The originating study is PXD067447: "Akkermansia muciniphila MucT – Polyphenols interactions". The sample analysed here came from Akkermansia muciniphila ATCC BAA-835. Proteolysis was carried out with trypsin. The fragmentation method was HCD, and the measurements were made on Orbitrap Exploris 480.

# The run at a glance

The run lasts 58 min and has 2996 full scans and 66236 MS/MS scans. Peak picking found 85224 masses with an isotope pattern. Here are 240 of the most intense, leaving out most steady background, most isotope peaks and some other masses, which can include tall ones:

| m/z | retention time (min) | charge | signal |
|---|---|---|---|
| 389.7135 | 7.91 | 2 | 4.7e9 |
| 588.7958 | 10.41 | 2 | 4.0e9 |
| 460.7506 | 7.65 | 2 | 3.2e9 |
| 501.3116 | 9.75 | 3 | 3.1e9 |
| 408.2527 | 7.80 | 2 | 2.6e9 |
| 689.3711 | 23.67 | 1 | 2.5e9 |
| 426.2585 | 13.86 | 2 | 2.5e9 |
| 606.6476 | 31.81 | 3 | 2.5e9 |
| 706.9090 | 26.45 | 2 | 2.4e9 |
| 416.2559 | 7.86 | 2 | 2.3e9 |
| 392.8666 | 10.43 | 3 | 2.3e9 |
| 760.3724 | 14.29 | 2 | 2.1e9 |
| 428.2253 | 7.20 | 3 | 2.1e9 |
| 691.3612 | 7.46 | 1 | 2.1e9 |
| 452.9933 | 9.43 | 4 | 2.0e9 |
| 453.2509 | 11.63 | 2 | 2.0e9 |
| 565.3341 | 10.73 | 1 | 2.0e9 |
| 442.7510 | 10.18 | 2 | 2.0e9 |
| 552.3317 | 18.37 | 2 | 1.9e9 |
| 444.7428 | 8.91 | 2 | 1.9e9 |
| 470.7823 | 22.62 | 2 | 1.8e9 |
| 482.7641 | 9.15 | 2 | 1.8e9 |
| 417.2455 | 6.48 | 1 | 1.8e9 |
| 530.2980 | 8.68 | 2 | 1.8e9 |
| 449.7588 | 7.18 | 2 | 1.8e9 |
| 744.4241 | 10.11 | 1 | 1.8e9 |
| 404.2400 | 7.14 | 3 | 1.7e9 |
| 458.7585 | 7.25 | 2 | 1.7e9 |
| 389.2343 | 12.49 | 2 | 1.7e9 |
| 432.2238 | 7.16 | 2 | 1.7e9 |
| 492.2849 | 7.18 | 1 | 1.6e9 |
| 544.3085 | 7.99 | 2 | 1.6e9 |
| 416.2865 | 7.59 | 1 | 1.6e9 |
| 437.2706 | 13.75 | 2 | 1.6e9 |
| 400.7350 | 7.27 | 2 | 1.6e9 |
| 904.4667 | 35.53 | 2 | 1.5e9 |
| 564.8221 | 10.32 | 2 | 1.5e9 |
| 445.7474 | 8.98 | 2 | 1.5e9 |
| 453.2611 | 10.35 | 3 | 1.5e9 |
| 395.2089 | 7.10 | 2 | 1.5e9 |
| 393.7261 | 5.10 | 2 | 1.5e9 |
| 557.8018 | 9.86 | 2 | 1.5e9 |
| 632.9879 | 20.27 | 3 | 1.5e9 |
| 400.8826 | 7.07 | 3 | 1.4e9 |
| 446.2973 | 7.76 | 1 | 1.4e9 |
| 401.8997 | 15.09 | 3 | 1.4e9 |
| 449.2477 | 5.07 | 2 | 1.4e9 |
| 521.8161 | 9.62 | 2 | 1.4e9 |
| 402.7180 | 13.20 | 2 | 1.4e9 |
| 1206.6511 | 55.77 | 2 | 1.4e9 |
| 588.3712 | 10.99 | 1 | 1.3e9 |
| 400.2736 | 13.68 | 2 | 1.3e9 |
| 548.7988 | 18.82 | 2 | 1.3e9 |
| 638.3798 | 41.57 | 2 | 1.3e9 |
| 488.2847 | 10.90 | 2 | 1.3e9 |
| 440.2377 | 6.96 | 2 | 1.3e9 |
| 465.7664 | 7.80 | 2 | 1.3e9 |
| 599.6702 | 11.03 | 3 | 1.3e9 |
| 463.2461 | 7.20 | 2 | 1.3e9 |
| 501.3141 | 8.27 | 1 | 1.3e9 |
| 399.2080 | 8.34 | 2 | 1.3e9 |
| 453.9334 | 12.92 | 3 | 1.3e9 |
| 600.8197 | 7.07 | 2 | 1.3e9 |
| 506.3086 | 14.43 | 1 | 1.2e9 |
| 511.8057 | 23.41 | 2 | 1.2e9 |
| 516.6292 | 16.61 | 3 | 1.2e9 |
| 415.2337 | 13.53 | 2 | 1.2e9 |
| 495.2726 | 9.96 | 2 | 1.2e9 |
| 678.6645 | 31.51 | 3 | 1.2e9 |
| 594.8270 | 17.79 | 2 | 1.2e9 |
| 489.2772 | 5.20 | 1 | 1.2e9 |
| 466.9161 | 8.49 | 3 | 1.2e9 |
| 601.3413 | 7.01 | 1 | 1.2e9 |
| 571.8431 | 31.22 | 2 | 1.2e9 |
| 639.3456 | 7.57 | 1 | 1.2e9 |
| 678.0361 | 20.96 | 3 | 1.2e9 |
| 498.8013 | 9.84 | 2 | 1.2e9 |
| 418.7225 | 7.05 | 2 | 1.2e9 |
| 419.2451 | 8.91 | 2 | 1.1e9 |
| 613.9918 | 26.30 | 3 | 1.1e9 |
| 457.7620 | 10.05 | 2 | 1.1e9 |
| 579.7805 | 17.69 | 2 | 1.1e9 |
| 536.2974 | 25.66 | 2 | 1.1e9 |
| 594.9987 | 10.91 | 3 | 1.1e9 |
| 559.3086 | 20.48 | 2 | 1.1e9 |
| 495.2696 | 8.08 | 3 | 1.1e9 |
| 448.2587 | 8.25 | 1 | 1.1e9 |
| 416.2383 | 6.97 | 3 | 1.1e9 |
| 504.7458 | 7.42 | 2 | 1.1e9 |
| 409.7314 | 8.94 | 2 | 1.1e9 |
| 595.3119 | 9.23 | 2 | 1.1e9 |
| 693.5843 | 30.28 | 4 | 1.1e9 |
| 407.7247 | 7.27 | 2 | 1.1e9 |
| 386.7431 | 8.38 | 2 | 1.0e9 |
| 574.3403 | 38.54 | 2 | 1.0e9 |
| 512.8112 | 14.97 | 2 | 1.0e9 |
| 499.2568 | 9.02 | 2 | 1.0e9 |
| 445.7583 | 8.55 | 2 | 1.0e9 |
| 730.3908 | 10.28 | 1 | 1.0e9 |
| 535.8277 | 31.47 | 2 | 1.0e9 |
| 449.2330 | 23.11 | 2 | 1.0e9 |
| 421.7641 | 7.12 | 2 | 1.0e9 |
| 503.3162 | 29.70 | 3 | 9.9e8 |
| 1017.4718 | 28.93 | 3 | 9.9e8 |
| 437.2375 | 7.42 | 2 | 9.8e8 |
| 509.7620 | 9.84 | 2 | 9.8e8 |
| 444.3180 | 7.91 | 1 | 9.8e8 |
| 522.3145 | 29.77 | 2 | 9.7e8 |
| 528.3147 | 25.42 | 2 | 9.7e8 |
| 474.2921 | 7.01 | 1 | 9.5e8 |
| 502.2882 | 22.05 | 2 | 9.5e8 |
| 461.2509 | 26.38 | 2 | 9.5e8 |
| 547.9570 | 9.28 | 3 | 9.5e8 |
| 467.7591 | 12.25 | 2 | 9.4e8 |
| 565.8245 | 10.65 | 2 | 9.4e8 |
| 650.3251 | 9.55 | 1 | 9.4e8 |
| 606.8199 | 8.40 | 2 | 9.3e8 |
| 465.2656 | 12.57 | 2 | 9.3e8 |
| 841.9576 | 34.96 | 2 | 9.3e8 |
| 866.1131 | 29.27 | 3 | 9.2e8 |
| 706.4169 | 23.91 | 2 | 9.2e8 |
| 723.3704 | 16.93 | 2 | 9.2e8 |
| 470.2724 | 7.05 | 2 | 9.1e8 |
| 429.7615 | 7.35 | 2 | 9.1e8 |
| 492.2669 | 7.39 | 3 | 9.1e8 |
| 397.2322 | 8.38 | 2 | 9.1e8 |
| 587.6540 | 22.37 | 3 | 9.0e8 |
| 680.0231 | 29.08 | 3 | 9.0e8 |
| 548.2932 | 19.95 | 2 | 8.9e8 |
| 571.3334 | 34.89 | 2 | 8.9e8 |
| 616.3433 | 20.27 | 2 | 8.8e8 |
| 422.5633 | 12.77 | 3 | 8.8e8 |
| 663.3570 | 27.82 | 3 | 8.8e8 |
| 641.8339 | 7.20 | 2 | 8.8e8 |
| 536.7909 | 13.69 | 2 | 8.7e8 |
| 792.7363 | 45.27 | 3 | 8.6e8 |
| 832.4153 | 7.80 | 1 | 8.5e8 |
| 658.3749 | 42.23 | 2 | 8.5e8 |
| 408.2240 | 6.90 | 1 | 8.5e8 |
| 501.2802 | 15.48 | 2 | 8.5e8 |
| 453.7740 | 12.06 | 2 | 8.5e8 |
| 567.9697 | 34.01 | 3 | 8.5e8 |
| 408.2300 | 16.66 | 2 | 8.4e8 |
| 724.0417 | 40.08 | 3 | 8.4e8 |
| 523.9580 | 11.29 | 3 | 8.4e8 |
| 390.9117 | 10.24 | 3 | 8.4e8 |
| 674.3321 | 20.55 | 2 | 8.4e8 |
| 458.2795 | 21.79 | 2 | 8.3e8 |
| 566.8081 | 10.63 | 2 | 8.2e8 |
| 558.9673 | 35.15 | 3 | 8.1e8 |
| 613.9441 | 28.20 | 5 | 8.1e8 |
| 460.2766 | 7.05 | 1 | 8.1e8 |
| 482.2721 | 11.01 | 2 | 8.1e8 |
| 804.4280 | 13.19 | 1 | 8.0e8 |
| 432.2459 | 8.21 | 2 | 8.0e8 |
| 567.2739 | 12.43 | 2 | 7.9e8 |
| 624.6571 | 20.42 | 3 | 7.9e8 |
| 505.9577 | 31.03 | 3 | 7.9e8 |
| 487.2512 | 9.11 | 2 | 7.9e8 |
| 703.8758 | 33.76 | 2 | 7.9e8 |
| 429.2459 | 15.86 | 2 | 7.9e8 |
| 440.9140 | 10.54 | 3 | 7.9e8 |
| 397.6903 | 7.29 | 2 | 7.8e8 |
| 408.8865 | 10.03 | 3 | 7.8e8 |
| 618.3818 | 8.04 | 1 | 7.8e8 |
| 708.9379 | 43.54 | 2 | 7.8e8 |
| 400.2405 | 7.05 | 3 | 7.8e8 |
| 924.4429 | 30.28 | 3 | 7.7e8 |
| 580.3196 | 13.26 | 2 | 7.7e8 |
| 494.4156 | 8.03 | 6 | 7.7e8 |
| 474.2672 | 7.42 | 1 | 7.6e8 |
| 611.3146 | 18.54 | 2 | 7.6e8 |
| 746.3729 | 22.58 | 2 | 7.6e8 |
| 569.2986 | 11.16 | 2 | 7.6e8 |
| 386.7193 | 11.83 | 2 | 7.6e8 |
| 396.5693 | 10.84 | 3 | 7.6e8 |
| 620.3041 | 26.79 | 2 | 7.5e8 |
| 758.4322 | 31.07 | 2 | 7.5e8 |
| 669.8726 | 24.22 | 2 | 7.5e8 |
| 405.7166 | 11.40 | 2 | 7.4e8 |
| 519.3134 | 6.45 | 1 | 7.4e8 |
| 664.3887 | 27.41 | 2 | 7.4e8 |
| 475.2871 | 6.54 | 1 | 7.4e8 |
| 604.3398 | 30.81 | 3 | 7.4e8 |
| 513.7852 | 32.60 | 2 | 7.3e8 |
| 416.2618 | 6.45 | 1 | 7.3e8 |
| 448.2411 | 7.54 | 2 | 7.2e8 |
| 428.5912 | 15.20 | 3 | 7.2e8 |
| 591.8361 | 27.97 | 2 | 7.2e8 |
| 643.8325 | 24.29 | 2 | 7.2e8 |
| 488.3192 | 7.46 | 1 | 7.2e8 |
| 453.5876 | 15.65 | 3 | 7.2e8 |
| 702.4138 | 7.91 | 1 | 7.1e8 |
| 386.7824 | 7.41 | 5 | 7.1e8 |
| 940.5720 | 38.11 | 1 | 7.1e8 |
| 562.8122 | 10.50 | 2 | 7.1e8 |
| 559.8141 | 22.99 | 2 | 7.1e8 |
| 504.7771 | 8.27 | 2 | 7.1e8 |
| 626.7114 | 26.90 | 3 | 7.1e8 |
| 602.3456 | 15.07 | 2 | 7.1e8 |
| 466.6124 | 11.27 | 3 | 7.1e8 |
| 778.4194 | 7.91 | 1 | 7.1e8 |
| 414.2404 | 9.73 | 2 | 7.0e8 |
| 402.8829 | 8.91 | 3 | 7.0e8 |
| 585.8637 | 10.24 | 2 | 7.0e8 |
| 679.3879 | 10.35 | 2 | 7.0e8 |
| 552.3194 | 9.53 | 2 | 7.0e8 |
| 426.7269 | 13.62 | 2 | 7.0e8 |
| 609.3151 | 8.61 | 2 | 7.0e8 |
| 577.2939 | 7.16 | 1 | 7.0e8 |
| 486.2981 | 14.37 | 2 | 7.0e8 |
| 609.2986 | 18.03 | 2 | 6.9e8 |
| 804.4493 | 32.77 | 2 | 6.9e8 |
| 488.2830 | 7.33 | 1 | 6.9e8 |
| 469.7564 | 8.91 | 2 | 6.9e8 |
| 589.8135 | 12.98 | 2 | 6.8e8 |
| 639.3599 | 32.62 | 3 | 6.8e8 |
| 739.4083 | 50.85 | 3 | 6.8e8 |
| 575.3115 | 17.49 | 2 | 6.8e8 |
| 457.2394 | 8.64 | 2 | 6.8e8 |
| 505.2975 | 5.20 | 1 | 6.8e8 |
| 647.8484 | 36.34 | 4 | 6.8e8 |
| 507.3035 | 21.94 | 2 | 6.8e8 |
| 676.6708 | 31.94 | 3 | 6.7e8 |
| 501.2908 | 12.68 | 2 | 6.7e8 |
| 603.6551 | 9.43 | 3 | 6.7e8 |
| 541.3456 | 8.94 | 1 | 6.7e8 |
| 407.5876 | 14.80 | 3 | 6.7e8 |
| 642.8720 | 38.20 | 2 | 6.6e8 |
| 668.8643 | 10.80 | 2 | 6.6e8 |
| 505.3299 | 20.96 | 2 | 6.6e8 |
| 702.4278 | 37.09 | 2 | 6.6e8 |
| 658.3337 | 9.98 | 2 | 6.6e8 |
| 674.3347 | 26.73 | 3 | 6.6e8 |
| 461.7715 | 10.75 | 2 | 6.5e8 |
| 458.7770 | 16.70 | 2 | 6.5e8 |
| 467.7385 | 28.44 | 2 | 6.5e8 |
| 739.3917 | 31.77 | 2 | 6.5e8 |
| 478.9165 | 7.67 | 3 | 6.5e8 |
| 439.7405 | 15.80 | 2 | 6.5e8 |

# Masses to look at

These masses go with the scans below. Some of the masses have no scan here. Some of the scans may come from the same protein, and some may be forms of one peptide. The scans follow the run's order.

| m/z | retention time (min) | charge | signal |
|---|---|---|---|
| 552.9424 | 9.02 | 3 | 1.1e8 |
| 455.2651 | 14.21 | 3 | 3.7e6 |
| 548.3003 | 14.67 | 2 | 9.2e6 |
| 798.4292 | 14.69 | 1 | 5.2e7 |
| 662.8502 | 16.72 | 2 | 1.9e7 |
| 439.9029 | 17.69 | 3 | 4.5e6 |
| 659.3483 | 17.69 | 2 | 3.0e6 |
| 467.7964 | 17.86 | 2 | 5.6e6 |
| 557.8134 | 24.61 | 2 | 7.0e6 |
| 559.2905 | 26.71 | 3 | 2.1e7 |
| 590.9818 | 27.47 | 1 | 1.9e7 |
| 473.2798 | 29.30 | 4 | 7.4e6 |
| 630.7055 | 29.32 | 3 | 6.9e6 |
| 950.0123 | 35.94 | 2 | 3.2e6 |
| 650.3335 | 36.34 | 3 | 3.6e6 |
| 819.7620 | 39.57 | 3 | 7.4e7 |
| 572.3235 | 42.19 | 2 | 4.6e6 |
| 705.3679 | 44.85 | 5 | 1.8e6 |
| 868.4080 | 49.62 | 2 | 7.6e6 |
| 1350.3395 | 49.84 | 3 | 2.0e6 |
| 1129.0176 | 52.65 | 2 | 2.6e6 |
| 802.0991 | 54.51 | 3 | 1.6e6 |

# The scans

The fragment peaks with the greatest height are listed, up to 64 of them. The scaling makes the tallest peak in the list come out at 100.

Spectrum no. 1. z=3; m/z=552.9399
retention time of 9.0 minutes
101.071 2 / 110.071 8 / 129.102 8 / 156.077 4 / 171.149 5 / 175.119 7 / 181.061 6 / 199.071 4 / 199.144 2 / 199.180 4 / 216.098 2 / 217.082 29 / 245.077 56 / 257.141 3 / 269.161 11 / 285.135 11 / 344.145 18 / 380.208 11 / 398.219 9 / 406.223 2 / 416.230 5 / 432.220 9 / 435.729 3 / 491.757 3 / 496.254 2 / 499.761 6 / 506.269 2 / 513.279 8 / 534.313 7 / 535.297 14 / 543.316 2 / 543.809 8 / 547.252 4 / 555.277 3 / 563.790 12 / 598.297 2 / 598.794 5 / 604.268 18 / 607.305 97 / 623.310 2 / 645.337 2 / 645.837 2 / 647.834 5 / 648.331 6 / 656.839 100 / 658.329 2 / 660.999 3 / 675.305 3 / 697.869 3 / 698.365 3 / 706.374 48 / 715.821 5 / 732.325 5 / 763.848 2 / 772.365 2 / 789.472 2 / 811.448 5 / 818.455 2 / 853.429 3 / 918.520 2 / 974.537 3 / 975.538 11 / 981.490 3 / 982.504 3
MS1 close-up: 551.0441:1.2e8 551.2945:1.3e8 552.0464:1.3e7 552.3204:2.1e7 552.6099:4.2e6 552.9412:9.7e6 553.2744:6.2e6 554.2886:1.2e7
Leading candidate: LLNRGAGENGAGDGAER (confidence 90%); or DEVVSQQNSRPSGPR via the M+1 peak (confidence 5%)
Source protein: AsmA-like C-terminal domain-containing protein (Amuc_1323, B2UKM4)
Ion assignments for the leading candidate: 604.268 (y6) | 269.161 (b5-NH3^2+) | 432.220 (y4) | 175.119 (y1) | 811.448 (b8) | 732.325 (y8) | 715.821 (y15^2+) | 199.180 (a2) | 547.252 (y5) | 675.305 (y7) | 982.504 (b10) | 491.757 (b10^2+) | 772.365 (y16^2+) | 763.848 (y16-NH3^2+) | 406.223 (b8^2+)

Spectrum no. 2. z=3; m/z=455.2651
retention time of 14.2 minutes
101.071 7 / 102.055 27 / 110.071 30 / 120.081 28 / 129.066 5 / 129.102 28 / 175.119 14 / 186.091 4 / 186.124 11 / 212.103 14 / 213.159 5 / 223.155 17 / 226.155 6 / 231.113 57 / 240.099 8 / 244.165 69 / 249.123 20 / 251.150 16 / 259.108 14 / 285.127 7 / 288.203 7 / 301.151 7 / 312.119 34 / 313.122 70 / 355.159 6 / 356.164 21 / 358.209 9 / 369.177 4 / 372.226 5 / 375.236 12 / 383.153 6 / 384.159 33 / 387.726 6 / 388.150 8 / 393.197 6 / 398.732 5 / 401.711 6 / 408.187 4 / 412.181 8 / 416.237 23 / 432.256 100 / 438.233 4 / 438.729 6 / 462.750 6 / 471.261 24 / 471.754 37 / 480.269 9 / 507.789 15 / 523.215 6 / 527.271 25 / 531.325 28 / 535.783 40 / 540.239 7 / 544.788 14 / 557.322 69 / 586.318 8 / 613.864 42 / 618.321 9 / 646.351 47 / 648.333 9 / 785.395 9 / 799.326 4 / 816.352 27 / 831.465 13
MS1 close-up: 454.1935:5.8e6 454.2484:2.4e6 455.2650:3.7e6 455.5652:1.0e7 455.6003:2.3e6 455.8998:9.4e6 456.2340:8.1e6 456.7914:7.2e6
Leading candidate: HLVLVPTRESGR (confidence 90%)
Source protein: ATP-dependent nuclease subunit B-like protein (Amuc_1562, B2ULJ6)
Ion assignments: 557.322 (y10^2+) | 613.864 (y11^2+) | 110.071 (Imm-H) | 102.055 (Imm-E) | 223.155 (a2) | 251.150 (b2) | 507.789 (y9^2+) | 175.119 (y1) | 785.395 (y7-NH3) | 401.711 (y7^2+) | 393.197 (y7-NH3^2+)
Likely interfering peptide: EFEQGKDVGSIR, charge 3, m/z 455.57; its peaks: 288.203 (y2) | 375.236 (y3) | 432.256 (y4) | 531.325 (y5) | 646.351 (y6) | 831.465 (y8)

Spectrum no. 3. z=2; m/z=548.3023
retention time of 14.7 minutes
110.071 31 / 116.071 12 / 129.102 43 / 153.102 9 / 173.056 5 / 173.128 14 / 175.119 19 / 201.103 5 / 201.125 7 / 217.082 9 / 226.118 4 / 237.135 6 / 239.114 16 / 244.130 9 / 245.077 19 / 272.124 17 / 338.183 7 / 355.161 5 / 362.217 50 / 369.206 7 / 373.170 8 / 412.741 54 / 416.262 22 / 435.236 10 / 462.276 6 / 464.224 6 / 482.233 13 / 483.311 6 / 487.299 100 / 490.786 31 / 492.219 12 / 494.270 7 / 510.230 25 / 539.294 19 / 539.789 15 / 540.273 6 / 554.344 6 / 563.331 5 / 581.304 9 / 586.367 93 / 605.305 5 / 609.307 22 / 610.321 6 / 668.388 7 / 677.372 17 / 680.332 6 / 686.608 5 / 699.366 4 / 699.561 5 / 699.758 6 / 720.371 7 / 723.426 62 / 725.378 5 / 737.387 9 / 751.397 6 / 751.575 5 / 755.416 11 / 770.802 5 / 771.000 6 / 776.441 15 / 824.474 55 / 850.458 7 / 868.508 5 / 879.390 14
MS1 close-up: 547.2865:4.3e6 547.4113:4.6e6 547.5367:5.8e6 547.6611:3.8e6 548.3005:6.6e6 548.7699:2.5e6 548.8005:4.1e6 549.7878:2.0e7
Leading candidate: DGVTHVAGLAR (confidence 99%)
Source protein: AsmA-like C-terminal domain-containing protein (Amuc_1323, B2UKM4)
Ion assignments: 487.299 (y5) | 586.367 (y6) | 723.426 (y7) | 824.474 (y8) | 412.741 (y8^2+) | 362.217 (y7^2+) | 110.071 (Imm-H) | 490.786 (y10^2+) | 510.230 (b5) | 416.262 (y4) | 175.119 (y1) | 539.294 (precursor-H2O^2+) | 272.124 (b3) | 239.114 (internal-TH) | 539.789 (precursor-NH3^2+) | 173.128 (internal-VT-CO) | 482.233 (a5) | 492.219 (b5-H2O) | 244.130 (a3) | 373.170 (b4) | 201.125 (internal-VT) | 462.276 (y9^2+) | 680.332 (b7) | 237.135 (internal-HV) | 355.161 (b4-H2O) | 173.056 (b2)
Likely interfering peptide: RAIAAANSLVNKPYR, charge 3, m/z 548.65; its peaks: 338.183 (y2) | 435.236 (y3) | 554.344 (b6) | 563.331 (y4) | 668.388 (b7) | 677.372 (y5) | 755.416 (b8) | 776.441 (y6)

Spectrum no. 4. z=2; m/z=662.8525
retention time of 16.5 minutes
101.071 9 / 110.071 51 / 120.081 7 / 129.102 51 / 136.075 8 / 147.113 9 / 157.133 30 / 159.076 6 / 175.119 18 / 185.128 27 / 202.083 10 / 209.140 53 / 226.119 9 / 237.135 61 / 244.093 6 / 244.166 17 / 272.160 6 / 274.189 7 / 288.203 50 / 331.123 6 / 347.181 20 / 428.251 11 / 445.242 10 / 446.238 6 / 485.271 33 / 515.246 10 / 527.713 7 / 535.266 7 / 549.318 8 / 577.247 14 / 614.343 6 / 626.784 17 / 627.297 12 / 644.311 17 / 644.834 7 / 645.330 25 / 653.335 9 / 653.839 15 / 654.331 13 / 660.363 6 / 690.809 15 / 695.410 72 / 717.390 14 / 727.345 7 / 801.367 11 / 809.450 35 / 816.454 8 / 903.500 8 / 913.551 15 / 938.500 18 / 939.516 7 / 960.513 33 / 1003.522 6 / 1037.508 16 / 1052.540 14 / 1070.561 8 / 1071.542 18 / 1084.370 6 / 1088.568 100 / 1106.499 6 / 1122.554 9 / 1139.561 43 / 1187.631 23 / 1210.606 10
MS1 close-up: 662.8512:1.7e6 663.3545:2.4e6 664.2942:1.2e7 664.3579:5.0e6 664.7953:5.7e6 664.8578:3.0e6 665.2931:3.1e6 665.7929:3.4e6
Leading candidate: HVQGSVSGGIDLR (confidence 99%)
Source protein: AsmA-like C-terminal domain-containing protein (Amuc_1323, B2UKM4)
Ion assignments: 1088.568 (y11) | 237.135 (b2) | 209.140 (a2) | 110.071 (Imm-H) | 288.203 (y2) | 960.513 (y10) | 1187.631 (y12) | 347.181 (b3-H2O) | 1071.542 (y11-NH3) | 175.119 (y1) | 1037.508 (b11) | 653.839 (precursor-H2O^2+) | 717.390 (y7) | 654.331 (precursor-NH3^2+) | 202.083 (internal-SGG) | 101.071 (Imm-Q) | 903.500 (y9) | 1070.561 (y11-H2O) | 816.454 (y8)

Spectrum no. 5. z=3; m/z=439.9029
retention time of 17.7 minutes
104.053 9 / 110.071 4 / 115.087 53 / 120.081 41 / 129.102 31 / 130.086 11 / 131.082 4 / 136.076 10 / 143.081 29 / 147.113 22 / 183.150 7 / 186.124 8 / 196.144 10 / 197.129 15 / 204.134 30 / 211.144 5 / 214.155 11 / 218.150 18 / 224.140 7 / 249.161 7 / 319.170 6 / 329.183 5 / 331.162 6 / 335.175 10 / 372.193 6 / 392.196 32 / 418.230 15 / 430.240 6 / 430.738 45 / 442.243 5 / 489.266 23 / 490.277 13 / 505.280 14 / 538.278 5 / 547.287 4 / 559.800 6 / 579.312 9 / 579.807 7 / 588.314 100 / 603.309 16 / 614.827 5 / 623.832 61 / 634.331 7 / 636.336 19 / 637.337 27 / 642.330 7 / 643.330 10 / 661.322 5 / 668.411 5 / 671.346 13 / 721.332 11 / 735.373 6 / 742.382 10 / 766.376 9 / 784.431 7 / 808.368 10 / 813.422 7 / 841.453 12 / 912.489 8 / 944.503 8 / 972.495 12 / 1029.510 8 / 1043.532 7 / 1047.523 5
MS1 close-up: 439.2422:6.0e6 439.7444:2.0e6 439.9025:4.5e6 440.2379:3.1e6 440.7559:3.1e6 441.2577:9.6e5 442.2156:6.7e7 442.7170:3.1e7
Leading candidate: AAGNRLTEIGMGK (confidence 99%)
Source protein: AsmA-like C-terminal domain-containing protein (Amuc_1323, B2UKM4)
Ion assignments: 588.314 (y11^2+) | 623.832 (y12^2+) | 115.087 (a2) | 392.196 (y4) | 129.102 (y1-H2O) | 204.134 (y2) | 143.081 (b2) | 147.113 (y1) | 505.280 (y5) | 130.086 (y1-NH3) | 335.175 (y3) | 104.053 (Imm-M) | 579.312 (y11-H2O^2+) | 186.124 (y2-H2O) | 813.422 (b8) | 559.800 (y10^2+) | 735.373 (y7) | 614.827 (y12-H2O^2+)

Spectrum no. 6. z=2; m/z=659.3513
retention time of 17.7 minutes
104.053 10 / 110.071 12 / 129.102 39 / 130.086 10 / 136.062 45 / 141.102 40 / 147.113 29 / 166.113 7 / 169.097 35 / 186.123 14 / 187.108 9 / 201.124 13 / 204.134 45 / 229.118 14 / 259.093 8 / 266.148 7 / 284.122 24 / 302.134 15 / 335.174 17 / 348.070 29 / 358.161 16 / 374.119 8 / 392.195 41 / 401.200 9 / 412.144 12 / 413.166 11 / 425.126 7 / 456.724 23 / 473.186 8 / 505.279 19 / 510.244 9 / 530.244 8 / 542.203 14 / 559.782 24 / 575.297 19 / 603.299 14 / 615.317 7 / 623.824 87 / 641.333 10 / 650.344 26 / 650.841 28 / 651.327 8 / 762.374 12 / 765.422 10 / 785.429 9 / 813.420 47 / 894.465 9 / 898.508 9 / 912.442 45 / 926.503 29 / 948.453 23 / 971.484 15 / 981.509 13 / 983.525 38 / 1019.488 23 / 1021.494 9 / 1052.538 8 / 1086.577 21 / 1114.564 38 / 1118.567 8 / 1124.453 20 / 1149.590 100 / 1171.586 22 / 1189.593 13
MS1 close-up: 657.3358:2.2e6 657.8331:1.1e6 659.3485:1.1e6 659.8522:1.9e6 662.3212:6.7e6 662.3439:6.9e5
The same neutral mass as scan 5, at another charge and at about the same time. Shared peaks include scan 5's b8, y1, y2, y3, y4 and y5.
Leading candidate: AAGNRLTEIGMGK (confidence 98%)
Source protein: AsmA-like C-terminal domain-containing protein (Amuc_1323, B2UKM4)
Ion assignments: 813.420 (b8) | 204.134 (y2) | 392.195 (y4) | 129.102 (y1-H2O) | 1114.564 (b11) | 983.525 (b10) | 926.503 (b9) | 147.113 (y1) | 650.841 (precursor-NH3^2+) | 650.344 (precursor-H2O^2+) | 1171.586 (b12) | 1086.577 (a11) | 505.279 (y5) | 335.174 (y3) | 186.123 (y2-H2O) | 104.053 (Imm-M) | 130.086 (y1-NH3) | 898.508 (a9) | 401.200 (internal-TEIG) | 187.108 (y2-NH3) | 785.429 (a8) | 615.317 (y12-NH3^2+)

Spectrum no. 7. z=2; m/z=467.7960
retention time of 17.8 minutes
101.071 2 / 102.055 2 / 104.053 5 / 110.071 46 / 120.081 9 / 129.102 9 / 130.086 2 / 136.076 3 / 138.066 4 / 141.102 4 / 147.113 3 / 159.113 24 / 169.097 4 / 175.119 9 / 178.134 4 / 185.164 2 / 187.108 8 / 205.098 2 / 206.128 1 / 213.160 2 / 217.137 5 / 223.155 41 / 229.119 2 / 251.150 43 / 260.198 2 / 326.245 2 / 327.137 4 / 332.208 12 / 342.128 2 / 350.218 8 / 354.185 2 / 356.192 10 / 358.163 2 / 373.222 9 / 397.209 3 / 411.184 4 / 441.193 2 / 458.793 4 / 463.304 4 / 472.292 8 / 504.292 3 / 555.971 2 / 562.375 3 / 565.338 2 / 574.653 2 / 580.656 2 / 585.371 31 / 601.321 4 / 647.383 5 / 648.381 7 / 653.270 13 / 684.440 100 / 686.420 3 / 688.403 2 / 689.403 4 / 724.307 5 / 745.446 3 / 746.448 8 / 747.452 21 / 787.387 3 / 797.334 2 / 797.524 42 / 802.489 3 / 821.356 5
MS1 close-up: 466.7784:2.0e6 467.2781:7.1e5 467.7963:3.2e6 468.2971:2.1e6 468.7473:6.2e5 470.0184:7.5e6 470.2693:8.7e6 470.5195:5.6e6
Leading candidate: HLVLVPTR (confidence 99%)
Source protein: ATP-dependent nuclease subunit B-like protein (Amuc_1562, B2ULJ6)
Ion assignments: 684.440 (y6) | 110.071 (Imm-H) | 251.150 (b2) | 797.524 (y7) | 223.155 (a2) | 585.371 (y5) | 332.208 (b3-H2O) | 356.192 (y3-NH3) | 373.222 (y3) | 175.119 (y1) | 350.218 (b3) | 472.292 (y4) | 458.793 (precursor-H2O^2+) | 463.304 (b4) | 562.375 (b5) | 326.245 (internal-LVL) | 213.160 (internal-LV) | 185.164 (internal-LV-CO)

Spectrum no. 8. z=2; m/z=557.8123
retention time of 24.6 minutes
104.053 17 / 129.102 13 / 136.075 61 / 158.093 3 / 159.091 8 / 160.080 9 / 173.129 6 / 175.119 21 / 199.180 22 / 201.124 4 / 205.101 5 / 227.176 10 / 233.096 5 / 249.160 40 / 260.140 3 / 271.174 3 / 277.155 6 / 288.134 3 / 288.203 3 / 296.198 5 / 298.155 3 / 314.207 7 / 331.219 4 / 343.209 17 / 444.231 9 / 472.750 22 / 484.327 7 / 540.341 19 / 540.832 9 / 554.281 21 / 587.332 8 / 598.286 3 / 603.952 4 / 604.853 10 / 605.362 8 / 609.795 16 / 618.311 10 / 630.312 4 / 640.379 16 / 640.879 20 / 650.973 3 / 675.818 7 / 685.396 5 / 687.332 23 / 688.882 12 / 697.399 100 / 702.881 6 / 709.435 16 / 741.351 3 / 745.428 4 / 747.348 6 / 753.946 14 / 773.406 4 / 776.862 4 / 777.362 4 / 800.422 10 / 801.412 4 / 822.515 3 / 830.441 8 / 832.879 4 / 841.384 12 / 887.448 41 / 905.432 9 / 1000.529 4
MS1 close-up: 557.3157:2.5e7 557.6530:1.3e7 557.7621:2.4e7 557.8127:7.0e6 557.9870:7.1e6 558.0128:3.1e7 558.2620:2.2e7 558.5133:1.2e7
Leading candidate: LLSLGNGFHR via the M+1 peak (confidence 99%)
Source protein: ATP-dependent nuclease subunit B-like protein (Amuc_1562, B2ULJ6)
Ion assignments: 887.448 (y8) | 687.332 (y6) | 199.180 (a2) | 175.119 (y1) | 800.422 (y7) | 227.176 (b2) | 444.231 (y8^2+) | 314.207 (b3) | 296.198 (b3-H2O) | 1000.529 (y9) | 630.312 (y5) | 158.093 (y1-NH3)

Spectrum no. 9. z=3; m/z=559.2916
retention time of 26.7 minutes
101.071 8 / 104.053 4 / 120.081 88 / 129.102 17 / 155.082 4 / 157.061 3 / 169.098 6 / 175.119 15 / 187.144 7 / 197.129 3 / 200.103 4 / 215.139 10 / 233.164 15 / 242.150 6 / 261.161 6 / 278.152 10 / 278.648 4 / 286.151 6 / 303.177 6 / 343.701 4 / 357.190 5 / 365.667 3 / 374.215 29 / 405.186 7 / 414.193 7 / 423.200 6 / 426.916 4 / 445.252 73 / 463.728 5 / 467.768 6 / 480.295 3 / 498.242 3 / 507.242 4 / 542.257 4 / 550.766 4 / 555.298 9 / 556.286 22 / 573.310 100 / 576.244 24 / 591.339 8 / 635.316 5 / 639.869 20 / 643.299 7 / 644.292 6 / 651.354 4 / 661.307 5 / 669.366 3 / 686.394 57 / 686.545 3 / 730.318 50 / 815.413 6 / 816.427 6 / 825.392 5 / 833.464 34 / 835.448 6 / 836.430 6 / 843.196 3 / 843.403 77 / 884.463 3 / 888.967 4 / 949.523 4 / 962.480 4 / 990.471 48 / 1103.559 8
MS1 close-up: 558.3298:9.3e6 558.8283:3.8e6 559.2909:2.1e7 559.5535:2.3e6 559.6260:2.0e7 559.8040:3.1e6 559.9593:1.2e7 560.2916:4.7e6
Leading candidate: no peptide assigned

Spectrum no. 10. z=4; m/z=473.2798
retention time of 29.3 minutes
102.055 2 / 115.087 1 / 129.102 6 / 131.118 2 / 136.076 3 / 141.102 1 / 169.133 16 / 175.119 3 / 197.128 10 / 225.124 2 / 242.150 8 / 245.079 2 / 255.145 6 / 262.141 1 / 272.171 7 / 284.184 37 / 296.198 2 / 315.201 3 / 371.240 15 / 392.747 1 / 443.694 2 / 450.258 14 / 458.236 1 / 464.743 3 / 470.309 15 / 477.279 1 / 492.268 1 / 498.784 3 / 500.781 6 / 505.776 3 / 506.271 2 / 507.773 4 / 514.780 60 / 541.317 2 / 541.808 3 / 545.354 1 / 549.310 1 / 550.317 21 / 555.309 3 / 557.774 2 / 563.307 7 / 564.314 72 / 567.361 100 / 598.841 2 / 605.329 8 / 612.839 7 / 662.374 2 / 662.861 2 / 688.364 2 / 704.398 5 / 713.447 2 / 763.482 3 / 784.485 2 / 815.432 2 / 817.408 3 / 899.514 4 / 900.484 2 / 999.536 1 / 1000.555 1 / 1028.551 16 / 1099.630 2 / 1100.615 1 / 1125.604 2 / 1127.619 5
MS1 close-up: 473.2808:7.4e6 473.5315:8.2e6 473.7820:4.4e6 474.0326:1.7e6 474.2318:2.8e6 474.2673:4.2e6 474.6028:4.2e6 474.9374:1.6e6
Leading candidate: KFRIPAADEVPVPVVPR (confidence 99%)
Source protein: AsmA-like C-terminal domain-containing protein (Amuc_1323, B2UKM4)
Ion assignments: 567.361 (y5) | 564.314 (b10^2+) | 514.780 (b9^2+) | 284.184 (y5^2+) | 1028.551 (b9) | 169.133 (internal-VP-CO) | 470.309 (y4) | 371.240 (y3) | 450.258 (b8^2+) | 197.128 (internal-VP) | 612.839 (b11^2+) | 272.171 (y2) | 255.145 (y2-NH3) | 1127.619 (b10) | 899.514 (b8) | 555.309 (b10-H2O^2+) | 175.119 (y1) | 505.776 (b9-H2O^2+) | 763.482 (y7) | 102.055 (Imm-E) | 662.374 (b12^2+) | 296.198 (internal-VPV) | 506.271 (b9-NH3^2+) | 784.485 (b7) | 713.447 (b6) | 1099.630 (a10) | 245.079 (internal-DE) | 392.747 (b7^2+) | 545.354 (b4) | 1000.555 (a9)

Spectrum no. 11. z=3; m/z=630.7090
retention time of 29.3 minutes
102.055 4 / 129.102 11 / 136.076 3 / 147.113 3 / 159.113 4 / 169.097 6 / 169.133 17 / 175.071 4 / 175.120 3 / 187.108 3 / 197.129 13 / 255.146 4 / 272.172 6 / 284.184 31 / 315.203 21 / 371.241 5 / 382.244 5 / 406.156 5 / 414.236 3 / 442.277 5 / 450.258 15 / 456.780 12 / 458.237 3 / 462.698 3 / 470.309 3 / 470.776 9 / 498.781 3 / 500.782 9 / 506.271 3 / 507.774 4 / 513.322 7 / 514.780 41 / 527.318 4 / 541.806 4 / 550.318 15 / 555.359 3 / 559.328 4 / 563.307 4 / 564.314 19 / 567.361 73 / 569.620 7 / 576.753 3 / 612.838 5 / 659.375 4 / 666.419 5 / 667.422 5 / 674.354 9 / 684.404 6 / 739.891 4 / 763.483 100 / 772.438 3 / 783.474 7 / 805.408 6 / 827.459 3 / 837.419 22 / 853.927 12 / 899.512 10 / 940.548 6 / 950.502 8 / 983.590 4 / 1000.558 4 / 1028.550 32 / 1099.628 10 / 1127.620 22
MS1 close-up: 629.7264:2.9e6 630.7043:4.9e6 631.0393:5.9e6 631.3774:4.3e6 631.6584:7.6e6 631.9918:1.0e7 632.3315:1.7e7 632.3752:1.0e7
The same neutral mass as scan 10, at another charge and at about the same time. Shared peaks include that scan's b11^2+, y1, y2, y3, y4, y5, y5^2+ and y7.
Leading candidate: KFRIPAADEVPVPVVPR (confidence 90%)
Source protein: AsmA-like C-terminal domain-containing protein (Amuc_1323, B2UKM4)
Ion assignments: 763.483 (y7) | 567.361 (y5) | 514.780 (b9^2+) | 1028.550 (b9) | 284.184 (y5^2+) | 1127.620 (b10) | 564.314 (b10^2+) | 169.133 (internal-VP-CO) | 450.258 (b8^2+) | 197.129 (internal-VP) | 1099.628 (a10) | 899.512 (b8) | 169.097 (internal-PA) | 272.172 (y2) | 382.244 (y7^2+) | 371.241 (y3) | 612.838 (b11^2+) | 102.055 (Imm-E) | 1000.558 (a9) | 255.146 (y2-NH3) | 470.309 (y4) | 506.271 (b9-NH3^2+) | 175.120 (y1)
Likely interfering peptide: SSVKKEPALIYDMLPAK, charge 3, m/z 630.68; its peaks: 147.113 (y1) | 175.071 (b2) | 315.203 (y3) | 559.328 (y5) | 659.375 (b6) | 674.354 (y6) | 827.459 (b8) | 837.419 (y7) | 940.548 (b9) | 950.502 (y8)

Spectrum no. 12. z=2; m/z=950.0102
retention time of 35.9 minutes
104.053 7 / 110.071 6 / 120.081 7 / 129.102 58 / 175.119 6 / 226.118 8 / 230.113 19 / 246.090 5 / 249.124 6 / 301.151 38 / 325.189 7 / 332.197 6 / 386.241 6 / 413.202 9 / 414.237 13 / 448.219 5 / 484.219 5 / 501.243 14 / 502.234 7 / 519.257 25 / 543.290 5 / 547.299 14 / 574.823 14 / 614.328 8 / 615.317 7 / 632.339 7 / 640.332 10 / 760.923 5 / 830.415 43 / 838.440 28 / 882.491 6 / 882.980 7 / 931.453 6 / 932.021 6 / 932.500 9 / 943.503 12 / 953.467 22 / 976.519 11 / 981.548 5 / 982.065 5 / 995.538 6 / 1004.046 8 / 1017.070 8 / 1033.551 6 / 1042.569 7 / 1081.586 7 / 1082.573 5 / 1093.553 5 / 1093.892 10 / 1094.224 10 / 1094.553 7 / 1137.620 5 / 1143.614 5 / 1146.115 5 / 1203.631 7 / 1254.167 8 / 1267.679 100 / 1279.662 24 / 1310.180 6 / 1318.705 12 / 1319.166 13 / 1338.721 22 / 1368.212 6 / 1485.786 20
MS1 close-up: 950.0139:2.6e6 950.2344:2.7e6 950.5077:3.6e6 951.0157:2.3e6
Leading candidate: TQAIFAPQVIPADQFPR (confidence 99%)
Source protein: ATP-dependent nuclease subunit B-like protein (Amuc_1562, B2ULJ6)
Ion assignments: 1267.679 (y11) | 830.415 (y7) | 301.151 (b3) | 1338.721 (y12) | 1485.786 (y13) | 230.113 (b2) | 547.299 (y4) | 414.237 (b4) | 943.503 (y8) | 226.118 (internal-PQ) | 614.328 (b6-H2O) | 325.189 (internal-PQV) | 632.339 (b6) | 615.317 (b6-NH3) | 1042.569 (y9) | 120.081 (Imm-F) | 386.241 (a4) | 175.119 (y1) | 332.197 (internal-AIF) | 543.290 (b5-H2O)

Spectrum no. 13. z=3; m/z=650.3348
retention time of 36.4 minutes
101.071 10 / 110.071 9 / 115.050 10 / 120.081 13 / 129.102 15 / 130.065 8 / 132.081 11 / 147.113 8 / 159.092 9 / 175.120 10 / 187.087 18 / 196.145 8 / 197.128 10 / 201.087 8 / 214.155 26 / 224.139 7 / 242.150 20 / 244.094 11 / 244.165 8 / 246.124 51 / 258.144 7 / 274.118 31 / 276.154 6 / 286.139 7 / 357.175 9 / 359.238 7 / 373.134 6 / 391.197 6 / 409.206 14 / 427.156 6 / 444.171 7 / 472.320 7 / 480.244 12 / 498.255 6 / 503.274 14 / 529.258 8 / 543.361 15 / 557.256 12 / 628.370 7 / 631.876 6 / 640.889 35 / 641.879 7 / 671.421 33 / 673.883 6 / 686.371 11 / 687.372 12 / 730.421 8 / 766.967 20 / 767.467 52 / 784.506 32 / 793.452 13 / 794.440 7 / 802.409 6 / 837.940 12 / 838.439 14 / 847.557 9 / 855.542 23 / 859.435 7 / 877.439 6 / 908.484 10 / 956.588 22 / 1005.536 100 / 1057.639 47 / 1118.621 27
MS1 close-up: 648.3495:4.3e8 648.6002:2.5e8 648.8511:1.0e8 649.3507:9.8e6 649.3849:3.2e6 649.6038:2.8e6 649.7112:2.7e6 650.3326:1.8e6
Leading candidate: SWAEENILPDTFRLEK via the M+1 peak (confidence 99%)
Source protein: AsmA-like C-terminal domain-containing protein (Amuc_1323, B2UKM4)
Ion assignments: 1005.536 (y8) | 246.124 (a2) | 274.118 (b2) | 1118.621 (y9) | 129.102 (y1-H2O) | 503.274 (y8^2+) | 838.439 (y14^2+ isotope) | 120.081 (Imm-F) | 793.452 (y6) | 837.940 (y14^2+) | 908.484 (y7) | 357.175 (internal-ENI) | 159.092 (Imm-W) | 147.113 (y1) | 258.144 (y2-H2O) | 444.171 (internal-AEEN) | 373.134 (internal-EEN) | 276.154 (y2)

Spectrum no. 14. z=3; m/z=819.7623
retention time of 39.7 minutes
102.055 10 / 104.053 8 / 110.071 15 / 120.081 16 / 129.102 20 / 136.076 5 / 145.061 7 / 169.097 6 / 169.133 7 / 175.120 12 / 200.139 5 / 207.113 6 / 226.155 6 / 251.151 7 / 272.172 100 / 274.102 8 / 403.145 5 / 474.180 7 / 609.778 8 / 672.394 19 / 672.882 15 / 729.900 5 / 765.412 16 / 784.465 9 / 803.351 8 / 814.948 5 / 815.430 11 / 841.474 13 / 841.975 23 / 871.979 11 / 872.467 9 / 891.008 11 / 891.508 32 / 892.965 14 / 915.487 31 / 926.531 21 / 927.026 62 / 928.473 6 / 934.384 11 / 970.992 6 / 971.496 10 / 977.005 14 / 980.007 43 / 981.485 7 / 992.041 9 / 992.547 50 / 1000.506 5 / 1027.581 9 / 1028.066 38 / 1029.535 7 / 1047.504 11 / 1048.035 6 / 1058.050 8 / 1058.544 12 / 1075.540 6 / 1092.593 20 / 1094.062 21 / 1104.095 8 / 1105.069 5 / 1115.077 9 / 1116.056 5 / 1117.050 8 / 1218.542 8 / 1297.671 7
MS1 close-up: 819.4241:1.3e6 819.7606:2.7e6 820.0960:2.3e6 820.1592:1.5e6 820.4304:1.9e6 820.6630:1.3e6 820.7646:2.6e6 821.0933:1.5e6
Leading candidate: SGEEAMAVDEALLEWGRKPVLR via the M+1 peak (confidence 90%)
Source protein: Lipoate-protein ligase A-like protein (Amuc_1526, B2ULG0)
Ion assignments: 927.026 (y16^2+ isotope) | 992.547 (y17^2+ isotope) | 891.508 (y15^2+ isotope) | 841.975 (y14^2+ isotope) | 926.531 (y16^2+) | 841.474 (y14^2+) | 175.120 (y1) | 891.008 (y15^2+) | 102.055 (Imm-E) | 1027.581 (y18^2+) | 992.041 (y17^2+) | 104.053 (Imm-M) | 274.102 (b3) | 474.180 (b5) | 145.061 (b2) | 403.145 (b4)

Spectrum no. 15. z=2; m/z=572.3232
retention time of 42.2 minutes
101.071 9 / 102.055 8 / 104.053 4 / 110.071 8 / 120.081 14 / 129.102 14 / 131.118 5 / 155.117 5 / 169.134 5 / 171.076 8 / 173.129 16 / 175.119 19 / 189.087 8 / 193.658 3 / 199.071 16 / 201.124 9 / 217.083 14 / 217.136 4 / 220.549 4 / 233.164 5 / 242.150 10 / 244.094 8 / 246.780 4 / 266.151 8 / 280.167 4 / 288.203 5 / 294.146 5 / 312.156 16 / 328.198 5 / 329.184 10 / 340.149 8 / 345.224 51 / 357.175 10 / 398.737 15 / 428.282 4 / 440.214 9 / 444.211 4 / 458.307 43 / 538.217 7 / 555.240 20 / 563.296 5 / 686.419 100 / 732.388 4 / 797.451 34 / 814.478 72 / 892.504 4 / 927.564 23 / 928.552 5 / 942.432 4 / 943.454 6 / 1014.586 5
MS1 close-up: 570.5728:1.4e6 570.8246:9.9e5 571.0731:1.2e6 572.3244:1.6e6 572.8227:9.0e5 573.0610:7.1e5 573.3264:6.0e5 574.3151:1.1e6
Leading candidate: ESLQDLLGLR (confidence 99%)
Source protein: ATP-dependent nuclease subunit B-like protein (Amuc_1562, B2ULJ6)
Ion assignments: 686.419 (y6) | 814.478 (y7) | 345.224 (y3) | 458.307 (y4) | 797.451 (y7-NH3) | 927.564 (y8) | 555.240 (b5-H2O) | 175.119 (y1) | 199.071 (b2-H2O) | 173.129 (internal-SL-CO) | 312.156 (b3-H2O) | 398.737 (y7-H2O^2+) | 217.083 (b2) | 242.150 (internal-LQ) | 357.175 (internal-LQD) | 329.184 (internal-SLQ) | 201.124 (internal-SL) | 440.214 (b4-H2O) | 101.071 (Imm-Q) | 244.094 (internal-QD) | 102.055 (a1) | 189.087 (a2) | 288.203 (y2) | 1014.586 (y9) | 328.198 (y3-NH3) | 444.211 (internal-SLQD)

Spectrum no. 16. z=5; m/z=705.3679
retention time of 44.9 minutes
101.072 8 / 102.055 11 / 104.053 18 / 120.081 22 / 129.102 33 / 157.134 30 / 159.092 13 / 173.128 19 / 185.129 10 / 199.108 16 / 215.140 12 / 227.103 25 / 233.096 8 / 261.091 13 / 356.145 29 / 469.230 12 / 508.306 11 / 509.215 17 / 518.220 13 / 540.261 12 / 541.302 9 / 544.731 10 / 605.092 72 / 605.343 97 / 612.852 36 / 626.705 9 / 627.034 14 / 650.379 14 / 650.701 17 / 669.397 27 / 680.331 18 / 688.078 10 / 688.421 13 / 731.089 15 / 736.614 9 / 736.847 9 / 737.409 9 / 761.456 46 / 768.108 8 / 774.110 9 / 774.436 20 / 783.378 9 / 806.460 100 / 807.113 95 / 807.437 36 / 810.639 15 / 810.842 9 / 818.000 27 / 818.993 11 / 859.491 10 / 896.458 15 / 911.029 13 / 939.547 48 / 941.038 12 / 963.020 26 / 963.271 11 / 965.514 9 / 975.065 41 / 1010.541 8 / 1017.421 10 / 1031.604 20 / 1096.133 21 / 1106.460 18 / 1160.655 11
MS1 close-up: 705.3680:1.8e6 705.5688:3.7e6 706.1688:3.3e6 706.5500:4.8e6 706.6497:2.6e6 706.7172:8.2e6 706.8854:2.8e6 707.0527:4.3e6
Leading candidate: MEEKEETASAPEELAGWLLALGKTPHRLYPR (confidence 90%)
Source protein: ATP-dependent nuclease subunit B-like protein (Amuc_1562, B2ULJ6)
Ion assignments: 806.460 (y21^3+) | 939.547 (y16^2+) | 761.456 (y13^2+) | 975.065 (y17^2+) | 612.852 (y10^2+) | 157.134 (internal-LA-CO) | 356.145 (internal-PEE) | 669.397 (y11^2+) | 818.000 (y14^2+) | 227.103 (internal-PE) | 1096.133 (y19^2+) | 1031.604 (y18^2+) | 1106.460 (b10) | 104.053 (Imm-M) | 509.215 (b9-H2O^2+) | 199.108 (internal-TP) | 731.089 (y19^3+) | 627.034 (y16^3+ isotope) | 650.379 (y17^3+) | 911.029 (y15^2+) | 261.091 (b2) | 159.092 (Imm-W) | 518.220 (b4) | 469.230 (internal-PEEL) | 1160.655 (y20^2+) | 102.055 (Imm-E) | 544.731 (b10-H2O^2+) | 1017.421 (b9-H2O) | 185.129 (internal-LA) | 688.078 (y18^3+) | 626.705 (y16^3+) | 774.110 (y20^3+) | 233.096 (a2)

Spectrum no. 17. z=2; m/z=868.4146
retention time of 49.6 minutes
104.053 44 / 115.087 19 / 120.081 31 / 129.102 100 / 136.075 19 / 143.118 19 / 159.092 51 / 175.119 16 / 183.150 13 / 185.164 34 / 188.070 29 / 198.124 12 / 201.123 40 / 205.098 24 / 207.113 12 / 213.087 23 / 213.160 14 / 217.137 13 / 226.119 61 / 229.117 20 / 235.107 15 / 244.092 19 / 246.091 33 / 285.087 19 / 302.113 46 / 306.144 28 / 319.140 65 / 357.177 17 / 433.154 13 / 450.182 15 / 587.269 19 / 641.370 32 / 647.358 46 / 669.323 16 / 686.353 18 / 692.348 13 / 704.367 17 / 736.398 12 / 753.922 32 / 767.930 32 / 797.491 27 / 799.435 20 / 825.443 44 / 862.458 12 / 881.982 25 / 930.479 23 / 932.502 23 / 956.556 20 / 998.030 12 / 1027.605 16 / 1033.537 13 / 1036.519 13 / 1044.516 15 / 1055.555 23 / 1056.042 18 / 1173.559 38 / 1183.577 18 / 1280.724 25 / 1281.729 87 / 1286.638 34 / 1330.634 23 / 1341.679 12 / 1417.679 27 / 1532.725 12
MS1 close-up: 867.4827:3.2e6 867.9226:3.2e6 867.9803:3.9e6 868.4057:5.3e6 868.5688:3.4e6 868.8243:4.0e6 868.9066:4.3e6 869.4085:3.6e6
Leading candidate: GLKTGNDLMNELMNW (confidence 99%)
Source protein: AsmA-like C-terminal domain-containing protein (Amuc_1323, B2UKM4)
Ion assignments: 319.140 (y2) | 159.092 (Imm-W) | 302.113 (y2-NH3) | 104.053 (Imm-M) | 1173.559 (b11) | 1286.638 (b12) | 1417.679 (b13) | 205.098 (y1) | 930.479 (b9) | 799.435 (b8) | 143.118 (a2) | 686.353 (b7) | 357.177 (internal-NEL) | 669.323 (b7-NH3) | 450.182 (y3) | 1044.516 (b10) | 433.154 (y3-NH3)

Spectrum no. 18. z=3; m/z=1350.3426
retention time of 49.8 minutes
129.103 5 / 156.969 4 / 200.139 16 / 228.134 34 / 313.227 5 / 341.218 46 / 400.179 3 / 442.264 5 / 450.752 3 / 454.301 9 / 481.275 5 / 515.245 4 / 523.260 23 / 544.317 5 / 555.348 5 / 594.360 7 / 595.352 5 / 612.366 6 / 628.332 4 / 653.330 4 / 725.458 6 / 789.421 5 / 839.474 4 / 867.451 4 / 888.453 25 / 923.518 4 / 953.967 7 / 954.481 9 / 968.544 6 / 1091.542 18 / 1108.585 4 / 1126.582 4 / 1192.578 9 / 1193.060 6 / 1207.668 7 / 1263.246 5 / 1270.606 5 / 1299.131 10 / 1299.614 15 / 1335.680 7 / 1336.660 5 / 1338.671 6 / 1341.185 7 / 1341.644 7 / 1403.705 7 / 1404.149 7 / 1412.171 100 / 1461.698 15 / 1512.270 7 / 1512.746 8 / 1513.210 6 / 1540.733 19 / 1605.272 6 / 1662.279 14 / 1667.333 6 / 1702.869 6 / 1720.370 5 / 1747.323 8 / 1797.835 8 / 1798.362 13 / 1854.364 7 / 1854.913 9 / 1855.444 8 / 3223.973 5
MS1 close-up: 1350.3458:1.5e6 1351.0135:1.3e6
Leading candidate: NLILTGLNEGTVPEGGVSDQFMPEELRETLGIDSFNR via the M+1 peak (confidence 90%)
Ion assignments: 1412.171 (y25^2+) | 341.218 (b3) | 228.134 (b2) | 888.453 (y15^2+) | 523.260 (y4) | 1540.733 (y28^2+) | 1091.542 (y18^2+) | 200.139 (a2) | 1461.698 (y26^2+) | 1662.279 (y30^2+) | 1798.362 (b34-NH3^2+) | 1299.131 (y23^2+) | 1192.578 (y20^2+) | 454.301 (b4) | 1797.835 (y33^2+) | 1747.323 (y32^2+) | 1207.668 (b12-H2O) | 1854.364 (y34^2+) | 594.360 (b6-H2O) | 1403.705 (y12-NH3) | 953.967 (y16^2+) | 1605.272 (y29^2+) | 725.458 (b7) | 612.366 (b6) | 968.544 (b9) | 595.352 (b6-NH3) | 313.227 (a3) | 555.348 (b5) | 1270.606 (y22^2+) | 1108.585 (b11-H2O)

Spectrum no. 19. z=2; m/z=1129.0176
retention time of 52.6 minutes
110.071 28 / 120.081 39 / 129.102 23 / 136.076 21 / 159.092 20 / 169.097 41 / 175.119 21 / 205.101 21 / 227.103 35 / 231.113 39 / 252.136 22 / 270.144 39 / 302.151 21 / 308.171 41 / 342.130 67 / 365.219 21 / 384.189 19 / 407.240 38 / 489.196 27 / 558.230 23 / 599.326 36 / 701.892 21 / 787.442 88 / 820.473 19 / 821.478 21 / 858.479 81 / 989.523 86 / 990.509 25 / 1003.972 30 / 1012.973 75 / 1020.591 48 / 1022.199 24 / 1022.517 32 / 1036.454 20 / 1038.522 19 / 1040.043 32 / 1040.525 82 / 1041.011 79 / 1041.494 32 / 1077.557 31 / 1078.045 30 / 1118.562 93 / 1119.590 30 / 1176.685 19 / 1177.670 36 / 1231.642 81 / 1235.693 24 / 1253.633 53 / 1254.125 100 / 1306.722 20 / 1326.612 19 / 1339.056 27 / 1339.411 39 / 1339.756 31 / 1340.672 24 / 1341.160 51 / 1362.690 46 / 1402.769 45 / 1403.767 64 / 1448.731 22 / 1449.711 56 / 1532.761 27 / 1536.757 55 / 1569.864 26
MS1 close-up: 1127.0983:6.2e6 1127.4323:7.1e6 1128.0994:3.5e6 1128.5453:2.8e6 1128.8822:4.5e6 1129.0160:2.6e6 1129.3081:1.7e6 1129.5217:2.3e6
Leading candidate: TMPEDFSSMLEMAGSLQNLR (confidence 99%)
Source protein: ATP-dependent nuclease subunit B-like protein (Amuc_1562, B2ULJ6)
Ion assignments: 1118.562 (y10) | 787.442 (y7) | 989.523 (y9) | 858.479 (y8) | 1231.642 (y11) | 1012.973 (y18^2+) | 342.130 (internal-PED) | 1449.711 (y13) | 1536.757 (y14) | 1362.690 (y12) | 120.081 (Imm-F) | 1003.972 (y18-H2O^2+) | 489.196 (internal-PEDF) | 302.151 (a3) | 205.101 (a2) | 175.119 (y1)

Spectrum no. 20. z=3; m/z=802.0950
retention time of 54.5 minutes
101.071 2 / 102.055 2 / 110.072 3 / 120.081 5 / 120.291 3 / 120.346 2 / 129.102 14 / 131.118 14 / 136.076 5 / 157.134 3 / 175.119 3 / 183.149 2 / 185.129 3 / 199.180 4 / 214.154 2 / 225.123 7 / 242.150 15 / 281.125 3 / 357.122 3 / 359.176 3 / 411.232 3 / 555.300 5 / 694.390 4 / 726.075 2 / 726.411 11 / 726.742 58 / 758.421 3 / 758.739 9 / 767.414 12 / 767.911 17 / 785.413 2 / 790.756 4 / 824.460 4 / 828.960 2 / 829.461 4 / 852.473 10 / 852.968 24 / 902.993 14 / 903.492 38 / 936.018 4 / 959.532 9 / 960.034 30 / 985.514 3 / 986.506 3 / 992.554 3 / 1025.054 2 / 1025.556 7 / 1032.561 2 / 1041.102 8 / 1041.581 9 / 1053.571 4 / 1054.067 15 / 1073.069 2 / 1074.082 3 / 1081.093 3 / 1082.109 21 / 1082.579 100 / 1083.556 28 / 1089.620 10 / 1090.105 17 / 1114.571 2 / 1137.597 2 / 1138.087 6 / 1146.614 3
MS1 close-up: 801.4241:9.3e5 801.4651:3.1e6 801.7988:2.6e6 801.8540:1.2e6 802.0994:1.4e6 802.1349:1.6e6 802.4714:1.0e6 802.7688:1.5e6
Leading candidate: LQGGMLTGLPVLDRLALFCGSSR (confidence 90%)
Source protein: AsmA-like C-terminal domain-containing protein (Amuc_1323, B2UKM4)
Ion assignments: 767.911 (y14^2+ isotope) | 242.150 (b2) | 902.993 (y17^2+) | 767.414 (y14^2+) | 726.411 (b14^2+) | 852.473 (y16^2+) | 959.532 (y18^2+) | 225.123 (b2-NH3) | 555.300 (y10^2+) | 120.081 (Imm-F) | 1053.571 (y20^2+) | 175.119 (y1) | 758.421 (y14-H2O^2+) | 214.154 (a2) | 1073.069 (y21-H2O^2+) | 1137.597 (y22-NH3^2+) | 1025.054 (y19^2+) | 101.071 (Imm-Q)

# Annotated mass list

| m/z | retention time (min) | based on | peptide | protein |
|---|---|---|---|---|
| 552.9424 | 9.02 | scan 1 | LLNRGAGENGAGDGAER | AsmA-like C-terminal domain-containing protein (B2UKM4) |
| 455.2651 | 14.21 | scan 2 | HLVLVPTRESGR | ATP-dependent nuclease subunit B-like protein (B2ULJ6) |
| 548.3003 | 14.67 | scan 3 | DGVTHVAGLAR | AsmA-like C-terminal domain-containing protein (B2UKM4) |
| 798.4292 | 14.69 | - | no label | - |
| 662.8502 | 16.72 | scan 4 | HVQGSVSGGIDLR | AsmA-like C-terminal domain-containing protein (B2UKM4) |
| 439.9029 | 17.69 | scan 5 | AAGNRLTEIGMGK | AsmA-like C-terminal domain-containing protein (B2UKM4) |
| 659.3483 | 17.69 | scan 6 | AAGNRLTEIGMGK | AsmA-like C-terminal domain-containing protein (B2UKM4) |
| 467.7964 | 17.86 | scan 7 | HLVLVPTR | ATP-dependent nuclease subunit B-like protein (B2ULJ6) |
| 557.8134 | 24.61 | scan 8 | LLSLGNGFHR via the M+1 peak | ATP-dependent nuclease subunit B-like protein (B2ULJ6) |
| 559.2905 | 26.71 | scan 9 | no label | - |
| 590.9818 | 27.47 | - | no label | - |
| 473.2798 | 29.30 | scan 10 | KFRIPAADEVPVPVVPR | AsmA-like C-terminal domain-containing protein (B2UKM4) |
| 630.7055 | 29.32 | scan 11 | KFRIPAADEVPVPVVPR | AsmA-like C-terminal domain-containing protein (B2UKM4) |
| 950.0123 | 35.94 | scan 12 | TQAIFAPQVIPADQFPR | ATP-dependent nuclease subunit B-like protein (B2ULJ6) |
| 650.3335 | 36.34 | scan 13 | SWAEENILPDTFRLEK via the M+1 peak | AsmA-like C-terminal domain-containing protein (B2UKM4) |
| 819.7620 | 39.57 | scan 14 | SGEEAMAVDEALLEWGRKPVLR via the M+1 peak | Lipoate-protein ligase A-like protein (B2ULG0) |
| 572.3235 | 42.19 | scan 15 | ESLQDLLGLR | ATP-dependent nuclease subunit B-like protein (B2ULJ6) |
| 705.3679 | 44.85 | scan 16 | MEEKEETASAPEELAGWLLALGKTPHRLYPR | ATP-dependent nuclease subunit B-like protein (B2ULJ6) |
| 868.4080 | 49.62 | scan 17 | GLKTGNDLMNELMNW | AsmA-like C-terminal domain-containing protein (B2UKM4) |
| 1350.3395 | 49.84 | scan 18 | NLILTGLNEGTVPEGGVSDQFMPEELRETLGIDSFNR via the M+1 peak | - |
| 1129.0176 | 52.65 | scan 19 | TMPEDFSSMLEMAGSLQNLR | ATP-dependent nuclease subunit B-like protein (B2ULJ6) |
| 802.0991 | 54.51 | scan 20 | LQGGMLTGLPVLDRLALFCGSSR | AsmA-like C-terminal domain-containing protein (B2UKM4) |

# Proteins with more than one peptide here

- Scans 1, 3, 4, 5, 6, 10, 11, 13, 17 and 20: 8 peptides of AsmA-like C-terminal domain-containing protein (Amuc_1323, B2UKM4). These scans cover residues 147-162, 282-294, 298-331, 438-450, 461-477, 481-497 and 505-519 of its 519 residues.
- Scans 2, 7, 8, 12, 15, 16 and 19: 7 peptides of ATP-dependent nuclease subunit B-like protein (Amuc_1562, B2ULJ6). These scans cover residues 20-41, 53-100, 105-124 and 941-950 of its 957 residues.